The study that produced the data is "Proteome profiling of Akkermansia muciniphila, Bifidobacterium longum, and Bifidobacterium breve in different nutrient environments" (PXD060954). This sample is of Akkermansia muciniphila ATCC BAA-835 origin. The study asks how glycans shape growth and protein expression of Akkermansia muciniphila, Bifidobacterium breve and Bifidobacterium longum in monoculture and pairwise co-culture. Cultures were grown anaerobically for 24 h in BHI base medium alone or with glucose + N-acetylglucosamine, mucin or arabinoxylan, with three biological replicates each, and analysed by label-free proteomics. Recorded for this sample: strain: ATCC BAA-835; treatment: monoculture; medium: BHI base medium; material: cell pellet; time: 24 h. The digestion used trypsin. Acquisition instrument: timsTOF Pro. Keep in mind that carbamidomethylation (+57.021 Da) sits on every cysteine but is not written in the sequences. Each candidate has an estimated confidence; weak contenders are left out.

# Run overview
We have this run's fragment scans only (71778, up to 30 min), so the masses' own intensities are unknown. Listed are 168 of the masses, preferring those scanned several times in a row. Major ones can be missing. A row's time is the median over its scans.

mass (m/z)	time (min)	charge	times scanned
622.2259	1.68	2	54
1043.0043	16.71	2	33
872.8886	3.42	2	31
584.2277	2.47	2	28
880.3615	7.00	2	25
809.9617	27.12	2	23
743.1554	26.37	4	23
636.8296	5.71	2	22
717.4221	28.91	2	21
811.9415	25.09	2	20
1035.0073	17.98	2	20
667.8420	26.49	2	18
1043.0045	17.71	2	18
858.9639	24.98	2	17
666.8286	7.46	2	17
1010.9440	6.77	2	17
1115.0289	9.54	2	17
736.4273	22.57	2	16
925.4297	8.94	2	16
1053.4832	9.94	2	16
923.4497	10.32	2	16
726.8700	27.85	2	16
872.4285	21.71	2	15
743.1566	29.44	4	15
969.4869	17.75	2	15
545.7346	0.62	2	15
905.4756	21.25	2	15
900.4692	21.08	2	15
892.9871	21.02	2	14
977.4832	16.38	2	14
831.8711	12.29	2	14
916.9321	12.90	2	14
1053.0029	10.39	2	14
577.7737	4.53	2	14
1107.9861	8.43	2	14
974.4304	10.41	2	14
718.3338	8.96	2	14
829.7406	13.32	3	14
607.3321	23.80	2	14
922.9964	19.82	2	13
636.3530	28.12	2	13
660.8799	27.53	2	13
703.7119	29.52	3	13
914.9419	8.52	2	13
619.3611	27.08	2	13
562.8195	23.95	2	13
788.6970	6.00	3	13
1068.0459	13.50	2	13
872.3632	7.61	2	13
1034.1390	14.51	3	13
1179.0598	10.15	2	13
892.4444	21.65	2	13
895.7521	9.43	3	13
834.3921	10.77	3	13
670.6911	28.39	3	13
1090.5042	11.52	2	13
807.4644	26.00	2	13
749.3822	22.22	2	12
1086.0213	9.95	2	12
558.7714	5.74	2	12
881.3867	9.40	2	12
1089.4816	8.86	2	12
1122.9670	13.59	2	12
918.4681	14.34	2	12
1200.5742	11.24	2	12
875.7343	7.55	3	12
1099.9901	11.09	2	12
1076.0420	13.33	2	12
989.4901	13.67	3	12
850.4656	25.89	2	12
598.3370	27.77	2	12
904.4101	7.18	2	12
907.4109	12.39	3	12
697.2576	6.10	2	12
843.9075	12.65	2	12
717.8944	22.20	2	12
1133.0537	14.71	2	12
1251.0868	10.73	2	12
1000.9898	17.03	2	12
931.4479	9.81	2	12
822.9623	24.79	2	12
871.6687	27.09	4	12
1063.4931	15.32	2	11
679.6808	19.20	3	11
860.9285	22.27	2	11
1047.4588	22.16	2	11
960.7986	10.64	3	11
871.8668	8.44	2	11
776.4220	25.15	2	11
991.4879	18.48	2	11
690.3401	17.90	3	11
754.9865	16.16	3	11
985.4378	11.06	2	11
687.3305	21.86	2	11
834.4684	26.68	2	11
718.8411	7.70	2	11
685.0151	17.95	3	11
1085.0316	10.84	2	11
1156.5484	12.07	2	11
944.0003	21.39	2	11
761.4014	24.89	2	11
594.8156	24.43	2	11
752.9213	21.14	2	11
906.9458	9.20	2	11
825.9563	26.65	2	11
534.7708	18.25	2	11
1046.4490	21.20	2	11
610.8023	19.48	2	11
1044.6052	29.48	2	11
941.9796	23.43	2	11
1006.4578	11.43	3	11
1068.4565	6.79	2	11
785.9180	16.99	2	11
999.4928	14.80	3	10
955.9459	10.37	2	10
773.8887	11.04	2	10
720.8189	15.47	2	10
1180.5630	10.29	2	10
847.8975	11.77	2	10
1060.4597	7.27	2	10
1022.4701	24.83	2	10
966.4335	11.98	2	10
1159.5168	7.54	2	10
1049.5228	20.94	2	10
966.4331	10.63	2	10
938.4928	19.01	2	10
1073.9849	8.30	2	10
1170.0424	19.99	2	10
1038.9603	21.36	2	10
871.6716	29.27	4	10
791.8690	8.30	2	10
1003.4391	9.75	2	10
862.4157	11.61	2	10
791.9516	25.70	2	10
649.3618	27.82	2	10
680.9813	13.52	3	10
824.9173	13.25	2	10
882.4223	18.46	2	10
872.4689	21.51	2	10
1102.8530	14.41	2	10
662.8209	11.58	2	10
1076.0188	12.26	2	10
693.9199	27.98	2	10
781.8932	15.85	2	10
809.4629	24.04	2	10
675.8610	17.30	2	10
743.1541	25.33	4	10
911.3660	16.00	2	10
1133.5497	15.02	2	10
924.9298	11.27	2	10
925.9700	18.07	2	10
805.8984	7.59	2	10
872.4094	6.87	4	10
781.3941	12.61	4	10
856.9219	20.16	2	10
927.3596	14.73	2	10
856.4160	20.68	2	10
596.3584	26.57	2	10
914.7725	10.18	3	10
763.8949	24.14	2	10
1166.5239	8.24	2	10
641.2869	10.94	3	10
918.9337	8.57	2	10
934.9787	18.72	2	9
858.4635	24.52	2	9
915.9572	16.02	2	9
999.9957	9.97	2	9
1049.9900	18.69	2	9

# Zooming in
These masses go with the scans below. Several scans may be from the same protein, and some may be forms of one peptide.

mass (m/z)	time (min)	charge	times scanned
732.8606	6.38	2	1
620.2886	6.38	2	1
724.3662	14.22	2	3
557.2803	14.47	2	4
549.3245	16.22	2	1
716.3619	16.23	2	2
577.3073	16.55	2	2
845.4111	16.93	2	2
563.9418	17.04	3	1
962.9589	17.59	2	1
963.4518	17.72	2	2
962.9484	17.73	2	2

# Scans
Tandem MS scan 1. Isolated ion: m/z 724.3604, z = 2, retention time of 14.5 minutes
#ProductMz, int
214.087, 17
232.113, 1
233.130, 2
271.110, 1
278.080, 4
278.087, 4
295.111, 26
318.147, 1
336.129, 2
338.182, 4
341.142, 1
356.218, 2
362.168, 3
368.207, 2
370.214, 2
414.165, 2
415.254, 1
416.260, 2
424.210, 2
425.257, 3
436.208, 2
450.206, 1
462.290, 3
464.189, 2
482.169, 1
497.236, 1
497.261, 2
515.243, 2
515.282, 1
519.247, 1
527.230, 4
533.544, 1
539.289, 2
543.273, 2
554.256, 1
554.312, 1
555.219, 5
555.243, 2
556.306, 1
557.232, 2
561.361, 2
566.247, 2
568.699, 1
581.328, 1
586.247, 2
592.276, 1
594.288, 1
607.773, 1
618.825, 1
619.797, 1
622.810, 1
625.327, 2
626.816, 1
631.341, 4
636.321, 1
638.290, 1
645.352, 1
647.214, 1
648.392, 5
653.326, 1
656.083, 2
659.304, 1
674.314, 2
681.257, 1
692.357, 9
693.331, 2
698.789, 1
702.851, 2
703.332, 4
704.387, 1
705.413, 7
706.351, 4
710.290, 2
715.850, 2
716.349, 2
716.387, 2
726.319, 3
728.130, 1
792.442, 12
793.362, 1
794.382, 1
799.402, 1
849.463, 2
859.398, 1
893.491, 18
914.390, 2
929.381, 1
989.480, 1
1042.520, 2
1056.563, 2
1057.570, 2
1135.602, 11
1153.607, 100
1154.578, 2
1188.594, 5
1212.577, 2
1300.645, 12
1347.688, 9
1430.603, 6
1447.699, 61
First choice: FM[Oxidation]PYTSGSVTTIK, probability 99%
From: Glucan endo-1,3-beta-D-glucosidase (Amuc_0724, B2UQ26)
Peak assignments: 462.290 y4, 561.361 y5, 648.392 y6, 705.413 y7, 792.442 y8, 893.491 y9, 1056.563 y10, 1153.607 y11, 1300.645 y12, 295.111 b2, 1135.602 y11-H2O, 592.276 b5-CH4SO, 692.357 precursor-CH4SO^2, 715.850 precursor-NH3^2, 362.168 int(PYT), 415.254 int(VTTI), 716.349 precursor-NH3^2 13C, 1057.570 y10 13C

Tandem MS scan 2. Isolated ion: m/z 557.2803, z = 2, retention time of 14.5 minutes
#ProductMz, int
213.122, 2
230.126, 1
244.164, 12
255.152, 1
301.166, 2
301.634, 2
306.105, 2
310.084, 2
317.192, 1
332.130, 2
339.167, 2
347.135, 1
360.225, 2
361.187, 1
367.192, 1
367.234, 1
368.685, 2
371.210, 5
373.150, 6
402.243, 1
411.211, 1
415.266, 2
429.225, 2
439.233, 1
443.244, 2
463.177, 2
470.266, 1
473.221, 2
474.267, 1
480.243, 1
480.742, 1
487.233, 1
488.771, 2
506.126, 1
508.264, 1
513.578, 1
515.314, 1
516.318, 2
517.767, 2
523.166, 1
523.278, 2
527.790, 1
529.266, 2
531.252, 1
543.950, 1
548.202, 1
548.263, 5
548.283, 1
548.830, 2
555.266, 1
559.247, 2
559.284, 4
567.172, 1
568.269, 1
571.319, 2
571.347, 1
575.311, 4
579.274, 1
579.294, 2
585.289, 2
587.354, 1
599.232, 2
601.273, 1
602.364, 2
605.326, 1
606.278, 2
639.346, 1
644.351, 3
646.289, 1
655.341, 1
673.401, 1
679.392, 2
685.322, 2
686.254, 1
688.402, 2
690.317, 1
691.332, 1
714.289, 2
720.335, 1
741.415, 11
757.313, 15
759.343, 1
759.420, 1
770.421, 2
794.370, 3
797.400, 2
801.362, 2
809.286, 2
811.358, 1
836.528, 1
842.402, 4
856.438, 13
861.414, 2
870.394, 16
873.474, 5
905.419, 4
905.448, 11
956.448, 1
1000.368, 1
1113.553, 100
First choice: none found

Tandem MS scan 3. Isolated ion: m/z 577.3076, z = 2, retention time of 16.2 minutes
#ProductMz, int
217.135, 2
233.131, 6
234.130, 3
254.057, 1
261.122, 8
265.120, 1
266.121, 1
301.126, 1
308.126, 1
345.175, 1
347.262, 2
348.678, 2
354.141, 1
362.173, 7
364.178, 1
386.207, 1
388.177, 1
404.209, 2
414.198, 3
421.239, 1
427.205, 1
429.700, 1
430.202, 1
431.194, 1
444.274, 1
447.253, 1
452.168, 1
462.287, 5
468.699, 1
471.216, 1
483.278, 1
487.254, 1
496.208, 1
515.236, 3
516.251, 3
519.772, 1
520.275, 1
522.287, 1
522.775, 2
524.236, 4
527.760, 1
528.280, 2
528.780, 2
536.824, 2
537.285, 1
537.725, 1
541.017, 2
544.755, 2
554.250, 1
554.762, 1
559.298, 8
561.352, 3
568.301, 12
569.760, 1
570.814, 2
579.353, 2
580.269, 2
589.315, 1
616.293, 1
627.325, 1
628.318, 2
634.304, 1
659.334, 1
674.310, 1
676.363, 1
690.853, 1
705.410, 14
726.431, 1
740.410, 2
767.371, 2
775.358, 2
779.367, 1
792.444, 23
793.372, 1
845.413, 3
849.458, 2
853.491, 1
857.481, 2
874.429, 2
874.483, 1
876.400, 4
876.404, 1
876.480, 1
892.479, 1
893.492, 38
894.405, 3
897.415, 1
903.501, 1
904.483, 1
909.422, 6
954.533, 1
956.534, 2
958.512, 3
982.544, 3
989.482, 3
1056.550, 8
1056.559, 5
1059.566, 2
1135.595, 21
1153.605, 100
Compared with scan 1, this peptide measures about 294.11 Da lighter. Shared peaks include scan 1's y4, y5, y7, y8, y9 and y10.
First choice: PYTSGSVTTIK, probability 99%
From: Glucan endo-1,3-beta-D-glucosidase (Amuc_0724, B2UQ26)
Peak assignments: 462.287 y4, 561.352 y5, 705.410 y7, 792.444 y8, 893.492 y9, 447.253 y9^2, 1056.559 y10, 528.780 y10^2, 261.122 b2, 362.173 b3, 793.372 b8, 894.405 b9, 444.274 y4-H2O, 876.480 y9-NH3, 519.772 y10-H2O^2, 520.275 y10-NH3^2, 431.194 b4-H2O, 674.310 b7-H2O, 775.358 b8-H2O, 876.404 b9-H2O, 989.482 b10-H2O, 233.131 a2, 568.301 precursor-H2O^2, 1153.605 precursor, 345.175 int(GSVT)

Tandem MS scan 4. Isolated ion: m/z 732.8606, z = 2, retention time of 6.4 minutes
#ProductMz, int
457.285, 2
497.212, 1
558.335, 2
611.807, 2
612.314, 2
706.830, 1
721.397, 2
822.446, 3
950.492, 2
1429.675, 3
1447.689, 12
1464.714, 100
First choice: NQGSQQTYTGRPK, probability 90%
From: Glucan endo-1,3-beta-D-glucosidase (Amuc_0724, B2UQ26)
Peak assignments: 457.285 y4, 558.335 y5, 721.397 y6, 822.446 y7, 950.492 y8, 611.807 y11^2, 497.212 b5-H2O, 1464.714 precursor, 612.314 y11^2 13C

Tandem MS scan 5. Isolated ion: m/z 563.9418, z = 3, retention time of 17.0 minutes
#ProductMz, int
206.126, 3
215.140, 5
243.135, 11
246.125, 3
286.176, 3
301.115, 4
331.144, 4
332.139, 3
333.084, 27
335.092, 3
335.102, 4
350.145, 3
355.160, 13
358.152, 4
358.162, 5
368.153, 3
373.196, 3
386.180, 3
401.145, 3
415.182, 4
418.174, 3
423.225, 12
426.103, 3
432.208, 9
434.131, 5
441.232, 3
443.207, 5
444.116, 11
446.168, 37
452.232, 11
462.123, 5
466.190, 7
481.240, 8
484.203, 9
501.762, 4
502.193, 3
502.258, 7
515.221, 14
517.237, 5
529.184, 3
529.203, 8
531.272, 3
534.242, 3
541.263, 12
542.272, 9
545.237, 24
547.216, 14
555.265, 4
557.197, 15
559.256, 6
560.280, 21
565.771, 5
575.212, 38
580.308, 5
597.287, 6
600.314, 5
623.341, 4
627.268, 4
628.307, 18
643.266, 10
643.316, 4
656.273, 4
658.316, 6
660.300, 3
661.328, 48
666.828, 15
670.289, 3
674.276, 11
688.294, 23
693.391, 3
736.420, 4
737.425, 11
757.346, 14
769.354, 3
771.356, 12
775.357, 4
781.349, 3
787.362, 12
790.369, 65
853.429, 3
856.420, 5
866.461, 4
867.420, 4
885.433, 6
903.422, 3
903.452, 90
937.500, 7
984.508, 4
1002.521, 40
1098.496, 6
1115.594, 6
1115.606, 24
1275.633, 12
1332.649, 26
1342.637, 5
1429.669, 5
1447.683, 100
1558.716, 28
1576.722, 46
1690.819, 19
First choice: LEDGCLVLETHFEK, probability 99%
From: Glucan endo-1,3-beta-D-glucosidase (Amuc_0724, B2UQ26)
Peak assignments: 423.225 y3, 560.280 y4, 661.328 y5, 790.369 y6, 903.452 y7, 452.232 y7^2, 1002.521 y8, 501.762 y8^2, 1115.606 y9, 1275.633 y10, 1332.649 y11, 666.828 y11^2, 1447.683 y12, 1576.722 y13, 243.135 b2, 358.162 b3, 415.182 b4, 575.212 b5, 688.294 b6, 787.362 b7, 542.272 y4-H2O, 643.316 y5-H2O, 885.433 y7-H2O, 984.508 y8-H2O, 658.316 y11-NH3^2, 1429.669 y12-H2O, 1558.716 y13-H2O, 557.197 b5-H2O, 670.289 b6-H2O, 769.354 b7-H2O, 215.140 a2, 547.216 a5, 660.300 a6, 331.144 int(GCL), 333.084 int(DGC), 350.145 int(ETH-H2O), 368.153 int(ETH), 386.180 int(THF), 446.168 int(DGCL), 481.240 int(LETH), 515.221 int(ETHF)

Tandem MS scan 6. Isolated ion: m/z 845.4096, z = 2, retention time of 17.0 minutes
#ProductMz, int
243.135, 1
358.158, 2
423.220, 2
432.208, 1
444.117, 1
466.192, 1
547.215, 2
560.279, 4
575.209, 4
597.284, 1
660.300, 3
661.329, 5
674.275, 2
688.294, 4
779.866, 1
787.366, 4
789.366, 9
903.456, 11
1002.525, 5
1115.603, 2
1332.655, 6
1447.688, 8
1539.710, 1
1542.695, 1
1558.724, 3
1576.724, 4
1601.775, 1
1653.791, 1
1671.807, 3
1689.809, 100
The same neutral mass as scan 5, in a different charge state and at about the same time. Shared peaks include that scan's y4, y5, y7, y8, y9, y11, y12 and y13.
First choice: LEDGCLVLETHFEK, probability 99%
From: Glucan endo-1,3-beta-D-glucosidase (Amuc_0724, B2UQ26)
Peak assignments: 423.220 y3, 560.279 y4, 661.329 y5, 903.456 y7, 1002.525 y8, 1115.603 y9, 1332.655 y11, 1447.688 y12, 1576.724 y13, 243.135 b2, 358.158 b3, 575.209 b5, 688.294 b6, 787.366 b7, 1558.724 y13-H2O, 779.866 y13-H2O^2, 547.215 a5, 660.300 a6, 1689.809 precursor

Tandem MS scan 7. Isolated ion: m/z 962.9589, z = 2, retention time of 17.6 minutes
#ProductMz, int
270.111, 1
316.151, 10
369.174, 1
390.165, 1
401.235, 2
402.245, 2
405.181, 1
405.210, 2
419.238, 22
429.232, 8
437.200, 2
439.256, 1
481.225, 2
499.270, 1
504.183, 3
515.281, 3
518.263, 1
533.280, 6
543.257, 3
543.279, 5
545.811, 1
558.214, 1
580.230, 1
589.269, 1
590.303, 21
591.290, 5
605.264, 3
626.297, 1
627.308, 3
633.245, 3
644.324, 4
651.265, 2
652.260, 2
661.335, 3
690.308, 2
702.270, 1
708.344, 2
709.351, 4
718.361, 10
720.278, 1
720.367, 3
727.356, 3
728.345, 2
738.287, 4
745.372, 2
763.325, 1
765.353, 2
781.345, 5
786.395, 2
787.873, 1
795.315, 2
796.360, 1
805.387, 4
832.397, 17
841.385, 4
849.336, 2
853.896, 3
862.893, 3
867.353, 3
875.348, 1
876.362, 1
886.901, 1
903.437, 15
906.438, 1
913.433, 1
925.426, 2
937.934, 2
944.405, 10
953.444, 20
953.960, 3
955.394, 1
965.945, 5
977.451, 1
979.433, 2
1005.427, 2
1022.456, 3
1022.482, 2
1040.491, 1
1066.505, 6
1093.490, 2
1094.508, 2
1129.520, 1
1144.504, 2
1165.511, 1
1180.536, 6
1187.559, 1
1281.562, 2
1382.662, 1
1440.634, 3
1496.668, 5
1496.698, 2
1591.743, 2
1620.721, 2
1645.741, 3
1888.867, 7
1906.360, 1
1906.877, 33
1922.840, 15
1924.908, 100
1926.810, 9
First choice: SIDLNTTNYANGAGNPFR, probability 99%
From: Glucan endo-1,3-beta-D-glucosidase (Amuc_0724, B2UQ26)
Peak assignments: 419.238 y3, 533.280 y4, 590.303 y5, 661.335 y6, 718.361 y7, 832.397 y8, 903.437 y9, 1066.505 y10, 1180.536 y11, 1382.662 y13, 1496.698 y14, 805.387 y15^2, 862.893 y16^2, 316.151 b3, 429.232 b4, 543.279 b5, 644.324 b6, 745.372 b7, 1022.482 b9, 1591.743 y15-H2O, 853.896 y16-H2O^2, 627.308 b6-NH3, 727.356 b7-H2O, 728.345 b7-NH3, 515.281 a5, 953.960 precursor-H2O^2, 1924.908 precursor

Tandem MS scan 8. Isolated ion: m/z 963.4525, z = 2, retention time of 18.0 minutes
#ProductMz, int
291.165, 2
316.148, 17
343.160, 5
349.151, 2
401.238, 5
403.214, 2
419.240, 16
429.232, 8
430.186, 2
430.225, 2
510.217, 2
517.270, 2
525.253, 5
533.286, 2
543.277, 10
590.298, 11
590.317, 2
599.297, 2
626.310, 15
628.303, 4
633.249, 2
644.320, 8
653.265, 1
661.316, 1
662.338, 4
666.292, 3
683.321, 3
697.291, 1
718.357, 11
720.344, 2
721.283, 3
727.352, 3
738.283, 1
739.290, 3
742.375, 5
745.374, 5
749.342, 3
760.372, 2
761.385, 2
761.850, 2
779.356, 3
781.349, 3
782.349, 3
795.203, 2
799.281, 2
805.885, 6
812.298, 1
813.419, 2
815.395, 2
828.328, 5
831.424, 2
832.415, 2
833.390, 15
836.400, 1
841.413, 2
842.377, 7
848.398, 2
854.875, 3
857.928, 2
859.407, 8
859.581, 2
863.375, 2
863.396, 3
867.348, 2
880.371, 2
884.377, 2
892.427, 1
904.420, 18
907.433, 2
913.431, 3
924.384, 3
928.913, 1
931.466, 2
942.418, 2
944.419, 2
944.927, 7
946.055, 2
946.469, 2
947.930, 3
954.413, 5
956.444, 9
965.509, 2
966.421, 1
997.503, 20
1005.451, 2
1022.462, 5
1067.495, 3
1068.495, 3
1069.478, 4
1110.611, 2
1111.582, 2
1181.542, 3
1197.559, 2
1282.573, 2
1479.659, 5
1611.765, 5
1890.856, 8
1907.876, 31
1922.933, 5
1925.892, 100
Compared with scan 7, the neutral mass is about 0.99 Da heavier. Recurring here: scan 7's b5, b6, b7, b9, y3, y4, y5 and y7. Shifted by that mass, divided by the ion's charge: scan 7's y8 to 833.390, y9 to 904.420, y10 to 1067.495, y11 to 1181.542, y15^2 to 805.885.
First choice: SIDLNTTNYAN[Deamidated]GAGNPFR, probability 99%
From: Glucan endo-1,3-beta-D-glucosidase (Amuc_0724, B2UQ26)
Peak assignments: 419.240 y3, 533.286 y4, 590.298 y5, 718.357 y7, 833.390 y8, 904.420 y9, 1067.495 y10, 1181.542 y11, 1282.573 y12, 749.342 y14^2, 805.885 y15^2, 863.396 y16^2, 316.148 b3, 429.232 b4, 543.277 b5, 644.320 b6, 745.374 b7, 859.407 b8, 1022.462 b9, 683.321 y13-H2O^2, 1479.659 y14-H2O, 854.875 y16-NH3^2, 626.310 b6-H2O, 727.352 b7-H2O, 841.413 b8-H2O, 842.377 b8-NH3, 1005.451 b9-NH3, 401.238 a4, 831.424 a8, 1925.892 precursor, 343.160 int(DLN), 349.151 int(NYA), 1068.495 y10 13C

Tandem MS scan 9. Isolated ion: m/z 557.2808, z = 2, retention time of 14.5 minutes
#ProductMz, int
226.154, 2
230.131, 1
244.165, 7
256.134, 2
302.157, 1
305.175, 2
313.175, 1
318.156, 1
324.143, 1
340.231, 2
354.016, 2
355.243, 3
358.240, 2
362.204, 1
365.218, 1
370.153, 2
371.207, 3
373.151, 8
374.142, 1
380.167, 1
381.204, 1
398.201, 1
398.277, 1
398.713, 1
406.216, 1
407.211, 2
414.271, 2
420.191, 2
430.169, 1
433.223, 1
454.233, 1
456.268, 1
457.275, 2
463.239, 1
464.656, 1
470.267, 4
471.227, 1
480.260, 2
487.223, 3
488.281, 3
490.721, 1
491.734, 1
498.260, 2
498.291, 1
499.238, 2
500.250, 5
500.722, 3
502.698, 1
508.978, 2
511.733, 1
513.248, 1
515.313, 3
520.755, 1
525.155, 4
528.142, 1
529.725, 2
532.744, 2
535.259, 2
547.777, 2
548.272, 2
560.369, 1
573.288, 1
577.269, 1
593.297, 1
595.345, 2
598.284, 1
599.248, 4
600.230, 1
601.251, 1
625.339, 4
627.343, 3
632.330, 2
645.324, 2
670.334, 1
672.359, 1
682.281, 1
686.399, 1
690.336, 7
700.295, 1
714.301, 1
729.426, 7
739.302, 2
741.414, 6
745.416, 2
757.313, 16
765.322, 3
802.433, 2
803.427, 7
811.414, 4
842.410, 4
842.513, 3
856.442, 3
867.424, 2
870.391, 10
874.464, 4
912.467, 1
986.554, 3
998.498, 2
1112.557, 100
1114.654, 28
First choice: QFD[Dehydrated]PETGLPK, probability 60% or other, probability 40%
From: Glucan endo-1,3-beta-D-glucosidase (Amuc_0724, B2UQ26), if the peptide is right
Peak assignments: 244.165 y2, 414.271 y4, 515.313 y5, 741.414 y7, 371.207 y7^2, 373.151 b3, 599.248 b5, 700.295 b6, 757.313 b7, 870.391 b8, 226.154 y2-H2O, 498.291 y5-NH3, 627.343 y6-NH3, 362.204 y7-H2O^2, 682.281 b6-H2O, 739.302 b7-H2O, 548.272 precursor-H2O^2

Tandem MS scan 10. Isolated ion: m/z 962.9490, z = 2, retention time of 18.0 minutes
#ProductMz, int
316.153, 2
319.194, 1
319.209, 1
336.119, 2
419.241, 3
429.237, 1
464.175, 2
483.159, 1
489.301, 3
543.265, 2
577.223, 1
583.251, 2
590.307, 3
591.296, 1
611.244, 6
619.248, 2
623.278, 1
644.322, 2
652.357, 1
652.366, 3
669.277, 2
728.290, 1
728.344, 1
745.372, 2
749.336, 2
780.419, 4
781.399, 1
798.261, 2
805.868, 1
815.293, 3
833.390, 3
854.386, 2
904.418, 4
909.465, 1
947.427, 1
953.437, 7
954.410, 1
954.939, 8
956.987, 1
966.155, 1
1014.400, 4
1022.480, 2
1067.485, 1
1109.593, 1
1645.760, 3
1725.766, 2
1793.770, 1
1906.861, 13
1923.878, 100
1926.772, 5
First choice: YDGQFGM[Oxidation]SLEGAYGIATK with an M+1 precursor, probability 90%
From: Outer membrane protein beta-barrel domain-containing protein (Amuc_1687, B2UM61)
Peak assignments: 319.194 y3, 489.301 y5, 652.366 y6, 780.419 y8, 909.465 y9, 1109.593 y11, 1645.760 y16, 336.119 b3, 464.175 b4, 611.244 b5, 815.293 b7, 798.261 b7-NH3, 583.251 a5, 953.437 precursor-H2O^2, 1923.878 precursor

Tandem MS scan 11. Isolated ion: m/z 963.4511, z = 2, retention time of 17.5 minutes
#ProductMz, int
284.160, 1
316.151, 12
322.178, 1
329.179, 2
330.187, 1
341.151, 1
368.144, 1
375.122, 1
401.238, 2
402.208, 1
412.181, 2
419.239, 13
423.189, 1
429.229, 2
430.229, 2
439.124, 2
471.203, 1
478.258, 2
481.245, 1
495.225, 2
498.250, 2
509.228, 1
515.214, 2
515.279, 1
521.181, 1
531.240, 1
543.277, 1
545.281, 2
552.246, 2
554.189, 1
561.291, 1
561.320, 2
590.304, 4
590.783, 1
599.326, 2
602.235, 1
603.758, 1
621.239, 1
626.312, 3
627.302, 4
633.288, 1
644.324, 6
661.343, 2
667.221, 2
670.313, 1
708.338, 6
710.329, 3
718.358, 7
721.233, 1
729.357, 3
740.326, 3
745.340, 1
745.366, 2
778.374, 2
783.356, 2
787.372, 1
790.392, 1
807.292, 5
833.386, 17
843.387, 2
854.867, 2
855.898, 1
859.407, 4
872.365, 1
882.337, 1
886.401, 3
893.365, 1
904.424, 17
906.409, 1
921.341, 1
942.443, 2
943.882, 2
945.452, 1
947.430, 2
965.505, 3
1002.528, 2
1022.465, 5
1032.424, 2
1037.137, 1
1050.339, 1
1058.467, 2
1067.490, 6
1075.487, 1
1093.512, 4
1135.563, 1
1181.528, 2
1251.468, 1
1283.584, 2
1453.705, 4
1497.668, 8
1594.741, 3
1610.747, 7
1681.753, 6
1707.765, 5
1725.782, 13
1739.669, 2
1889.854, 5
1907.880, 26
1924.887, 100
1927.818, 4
Same precursor as scan 8. Shared peaks include that scan's b9, y3, y5, y7, y8, y9, y10 and y11.
First choice: SIDLNTTNYAN[Deamidated]GAGNPFR, probability 99%
From: Glucan endo-1,3-beta-D-glucosidase (Amuc_0724, B2UQ26)
Peak assignments: 419.239 y3, 590.304 y5, 661.343 y6, 718.358 y7, 833.386 y8, 904.424 y9, 1067.490 y10, 1181.528 y11, 1497.668 y14, 1610.747 y15, 1725.782 y16, 316.151 b3, 429.229 b4, 543.277 b5, 644.324 b6, 745.366 b7, 859.407 b8, 1022.465 b9, 1093.512 b10, 402.208 y3-NH3, 633.288 y12-NH3^2, 740.326 y14-H2O^2, 1707.765 y16-H2O, 854.867 y16-NH3^2, 626.312 b6-H2O, 627.302 b6-NH3, 1075.487 b10-H2O, 401.238 a4, 515.279 a5, 329.179 int(LNT), 430.229 int(LNTT)

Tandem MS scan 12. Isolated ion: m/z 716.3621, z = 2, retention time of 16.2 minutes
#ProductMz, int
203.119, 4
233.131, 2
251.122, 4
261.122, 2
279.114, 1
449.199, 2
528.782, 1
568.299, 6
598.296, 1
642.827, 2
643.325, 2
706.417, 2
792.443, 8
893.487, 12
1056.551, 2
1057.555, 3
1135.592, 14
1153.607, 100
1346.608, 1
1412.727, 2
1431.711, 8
Compared with scan 1, the neutral mass is about 16.00 Da lighter. Shared peaks include that scan's y8, y9, y10 and y11. Moved by the same mass: scan 1's b2 to 279.114.
First choice: FMPYTSGSVTTIK, probability 90%
From: Glucan endo-1,3-beta-D-glucosidase (Amuc_0724, B2UQ26)
Peak assignments: 792.443 y8, 893.487 y9, 1056.551 y10, 528.782 y10^2, 1153.607 y11, 642.827 y12^2, 279.114 b2, 1135.592 y11-H2O, 568.299 y11-H2O^2, 251.122 a2, 1431.711 precursor, 261.122 int(PY), 449.199 int(PYTS), 643.325 y12^2 13C, 1057.555 y10 13C

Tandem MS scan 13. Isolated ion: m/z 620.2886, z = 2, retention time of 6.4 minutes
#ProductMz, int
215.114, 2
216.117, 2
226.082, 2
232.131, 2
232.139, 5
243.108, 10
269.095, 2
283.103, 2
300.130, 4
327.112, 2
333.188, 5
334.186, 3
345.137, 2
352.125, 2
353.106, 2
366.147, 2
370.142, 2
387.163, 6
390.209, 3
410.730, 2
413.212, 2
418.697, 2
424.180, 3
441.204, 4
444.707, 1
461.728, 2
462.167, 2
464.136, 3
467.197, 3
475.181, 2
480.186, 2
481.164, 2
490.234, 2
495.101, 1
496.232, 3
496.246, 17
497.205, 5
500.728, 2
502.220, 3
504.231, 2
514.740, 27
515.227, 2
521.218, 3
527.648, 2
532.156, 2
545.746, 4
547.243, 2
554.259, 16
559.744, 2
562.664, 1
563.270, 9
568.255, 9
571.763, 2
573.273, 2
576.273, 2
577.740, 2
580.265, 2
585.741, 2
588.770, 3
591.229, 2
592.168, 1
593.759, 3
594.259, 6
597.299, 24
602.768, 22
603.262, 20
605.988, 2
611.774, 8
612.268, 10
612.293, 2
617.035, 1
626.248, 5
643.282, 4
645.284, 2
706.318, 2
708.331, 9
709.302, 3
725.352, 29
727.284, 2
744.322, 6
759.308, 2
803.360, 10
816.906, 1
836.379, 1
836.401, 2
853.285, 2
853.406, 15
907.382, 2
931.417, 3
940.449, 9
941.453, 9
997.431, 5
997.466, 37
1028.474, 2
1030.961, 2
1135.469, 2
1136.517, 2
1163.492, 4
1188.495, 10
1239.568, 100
Against scan 4, the neutral mass is about 225.14 Da lighter. Moved by the same mass: scan 4's y4 to 232.139 (y2 here), y5 to 333.188 (y3 here), y6 to 496.246 (y4 here), y7 to 597.299 (y5 here), y8 to 725.352 (y6 here).
First choice: NQGSQQTYTGR, probability 99%
From: Glucan endo-1,3-beta-D-glucosidase (Amuc_0724, B2UQ26)
Peak assignments: 232.139 y2, 333.188 y3, 496.246 y4, 597.299 y5, 725.352 y6, 853.406 y7, 940.449 y8, 997.466 y9, 563.270 y10^2, 243.108 b2, 300.130 b3, 387.163 b4, 515.227 b5, 643.282 b6, 744.322 b7, 907.382 b8, 580.265 y5-NH3, 708.331 y6-NH3, 836.379 y7-NH3, 418.697 y7-NH3^2, 461.728 y8-H2O^2, 490.234 y9-H2O^2, 554.259 y10-H2O^2, 226.082 b2-NH3, 283.103 b3-NH3, 370.142 b4-NH3, 497.205 b5-H2O, 626.248 b6-NH3, 215.114 a2, 611.774 precursor-NH3^2, 1239.568 precursor, 941.453 y8 13C

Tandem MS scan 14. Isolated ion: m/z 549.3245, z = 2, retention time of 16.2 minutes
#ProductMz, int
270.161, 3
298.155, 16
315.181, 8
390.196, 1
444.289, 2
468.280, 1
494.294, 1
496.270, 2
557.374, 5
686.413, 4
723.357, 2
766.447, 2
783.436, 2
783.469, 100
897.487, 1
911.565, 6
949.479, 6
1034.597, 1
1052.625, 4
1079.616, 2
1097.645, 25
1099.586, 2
First choice: WKPELGVIR, probability 99%
From: Glucan endo-1,3-beta-D-glucosidase (Amuc_0724, B2UQ26)
Peak assignments: 444.289 y4, 557.374 y5, 686.413 y6, 783.469 y7, 911.565 y8, 315.181 b2, 766.447 y7-NH3, 298.155 b2-NH3, 1097.645 precursor, 468.280 int(KPEL)

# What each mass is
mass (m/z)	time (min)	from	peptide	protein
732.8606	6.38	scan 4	NQGSQQTYTGRPK	Glucan endo-1,3-beta-D-glucosidase (B2UQ26)
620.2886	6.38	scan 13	NQGSQQTYTGR	Glucan endo-1,3-beta-D-glucosidase (B2UQ26)
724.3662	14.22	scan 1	FM[Oxidation]PYTSGSVTTIK	Glucan endo-1,3-beta-D-glucosidase (B2UQ26)
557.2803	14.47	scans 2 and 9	QFD[Dehydrated]PETGLPK (uncertain)	Glucan endo-1,3-beta-D-glucosidase (B2UQ26), if the peptide is right
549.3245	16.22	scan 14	WKPELGVIR	Glucan endo-1,3-beta-D-glucosidase (B2UQ26)
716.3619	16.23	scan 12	FMPYTSGSVTTIK	Glucan endo-1,3-beta-D-glucosidase (B2UQ26)
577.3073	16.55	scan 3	PYTSGSVTTIK	Glucan endo-1,3-beta-D-glucosidase (B2UQ26)
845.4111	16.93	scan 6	LEDGCLVLETHFEK	Glucan endo-1,3-beta-D-glucosidase (B2UQ26)
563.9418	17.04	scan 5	LEDGCLVLETHFEK	Glucan endo-1,3-beta-D-glucosidase (B2UQ26)
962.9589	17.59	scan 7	SIDLNTTNYANGAGNPFR	Glucan endo-1,3-beta-D-glucosidase (B2UQ26)
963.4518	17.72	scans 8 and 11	SIDLNTTNYAN[Deamidated]GAGNPFR	Glucan endo-1,3-beta-D-glucosidase (B2UQ26)
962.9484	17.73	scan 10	YDGQFGM[Oxidation]SLEGAYGIATK with an M+1 precursor	Outer membrane protein beta-barrel domain-containing protein (B2UM61)

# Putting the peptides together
- Scans 1, 3, 4, 5, 6, 7, 8, 11, 12, 13 and 14: 7 peptides of Glucan endo-1,3-beta-D-glucosidase (Amuc_0724, B2UQ26). These scans cover residues 36-57, 61-74, 93-105 and 213-230 of its 290 residues. Scan 9 may belong here too.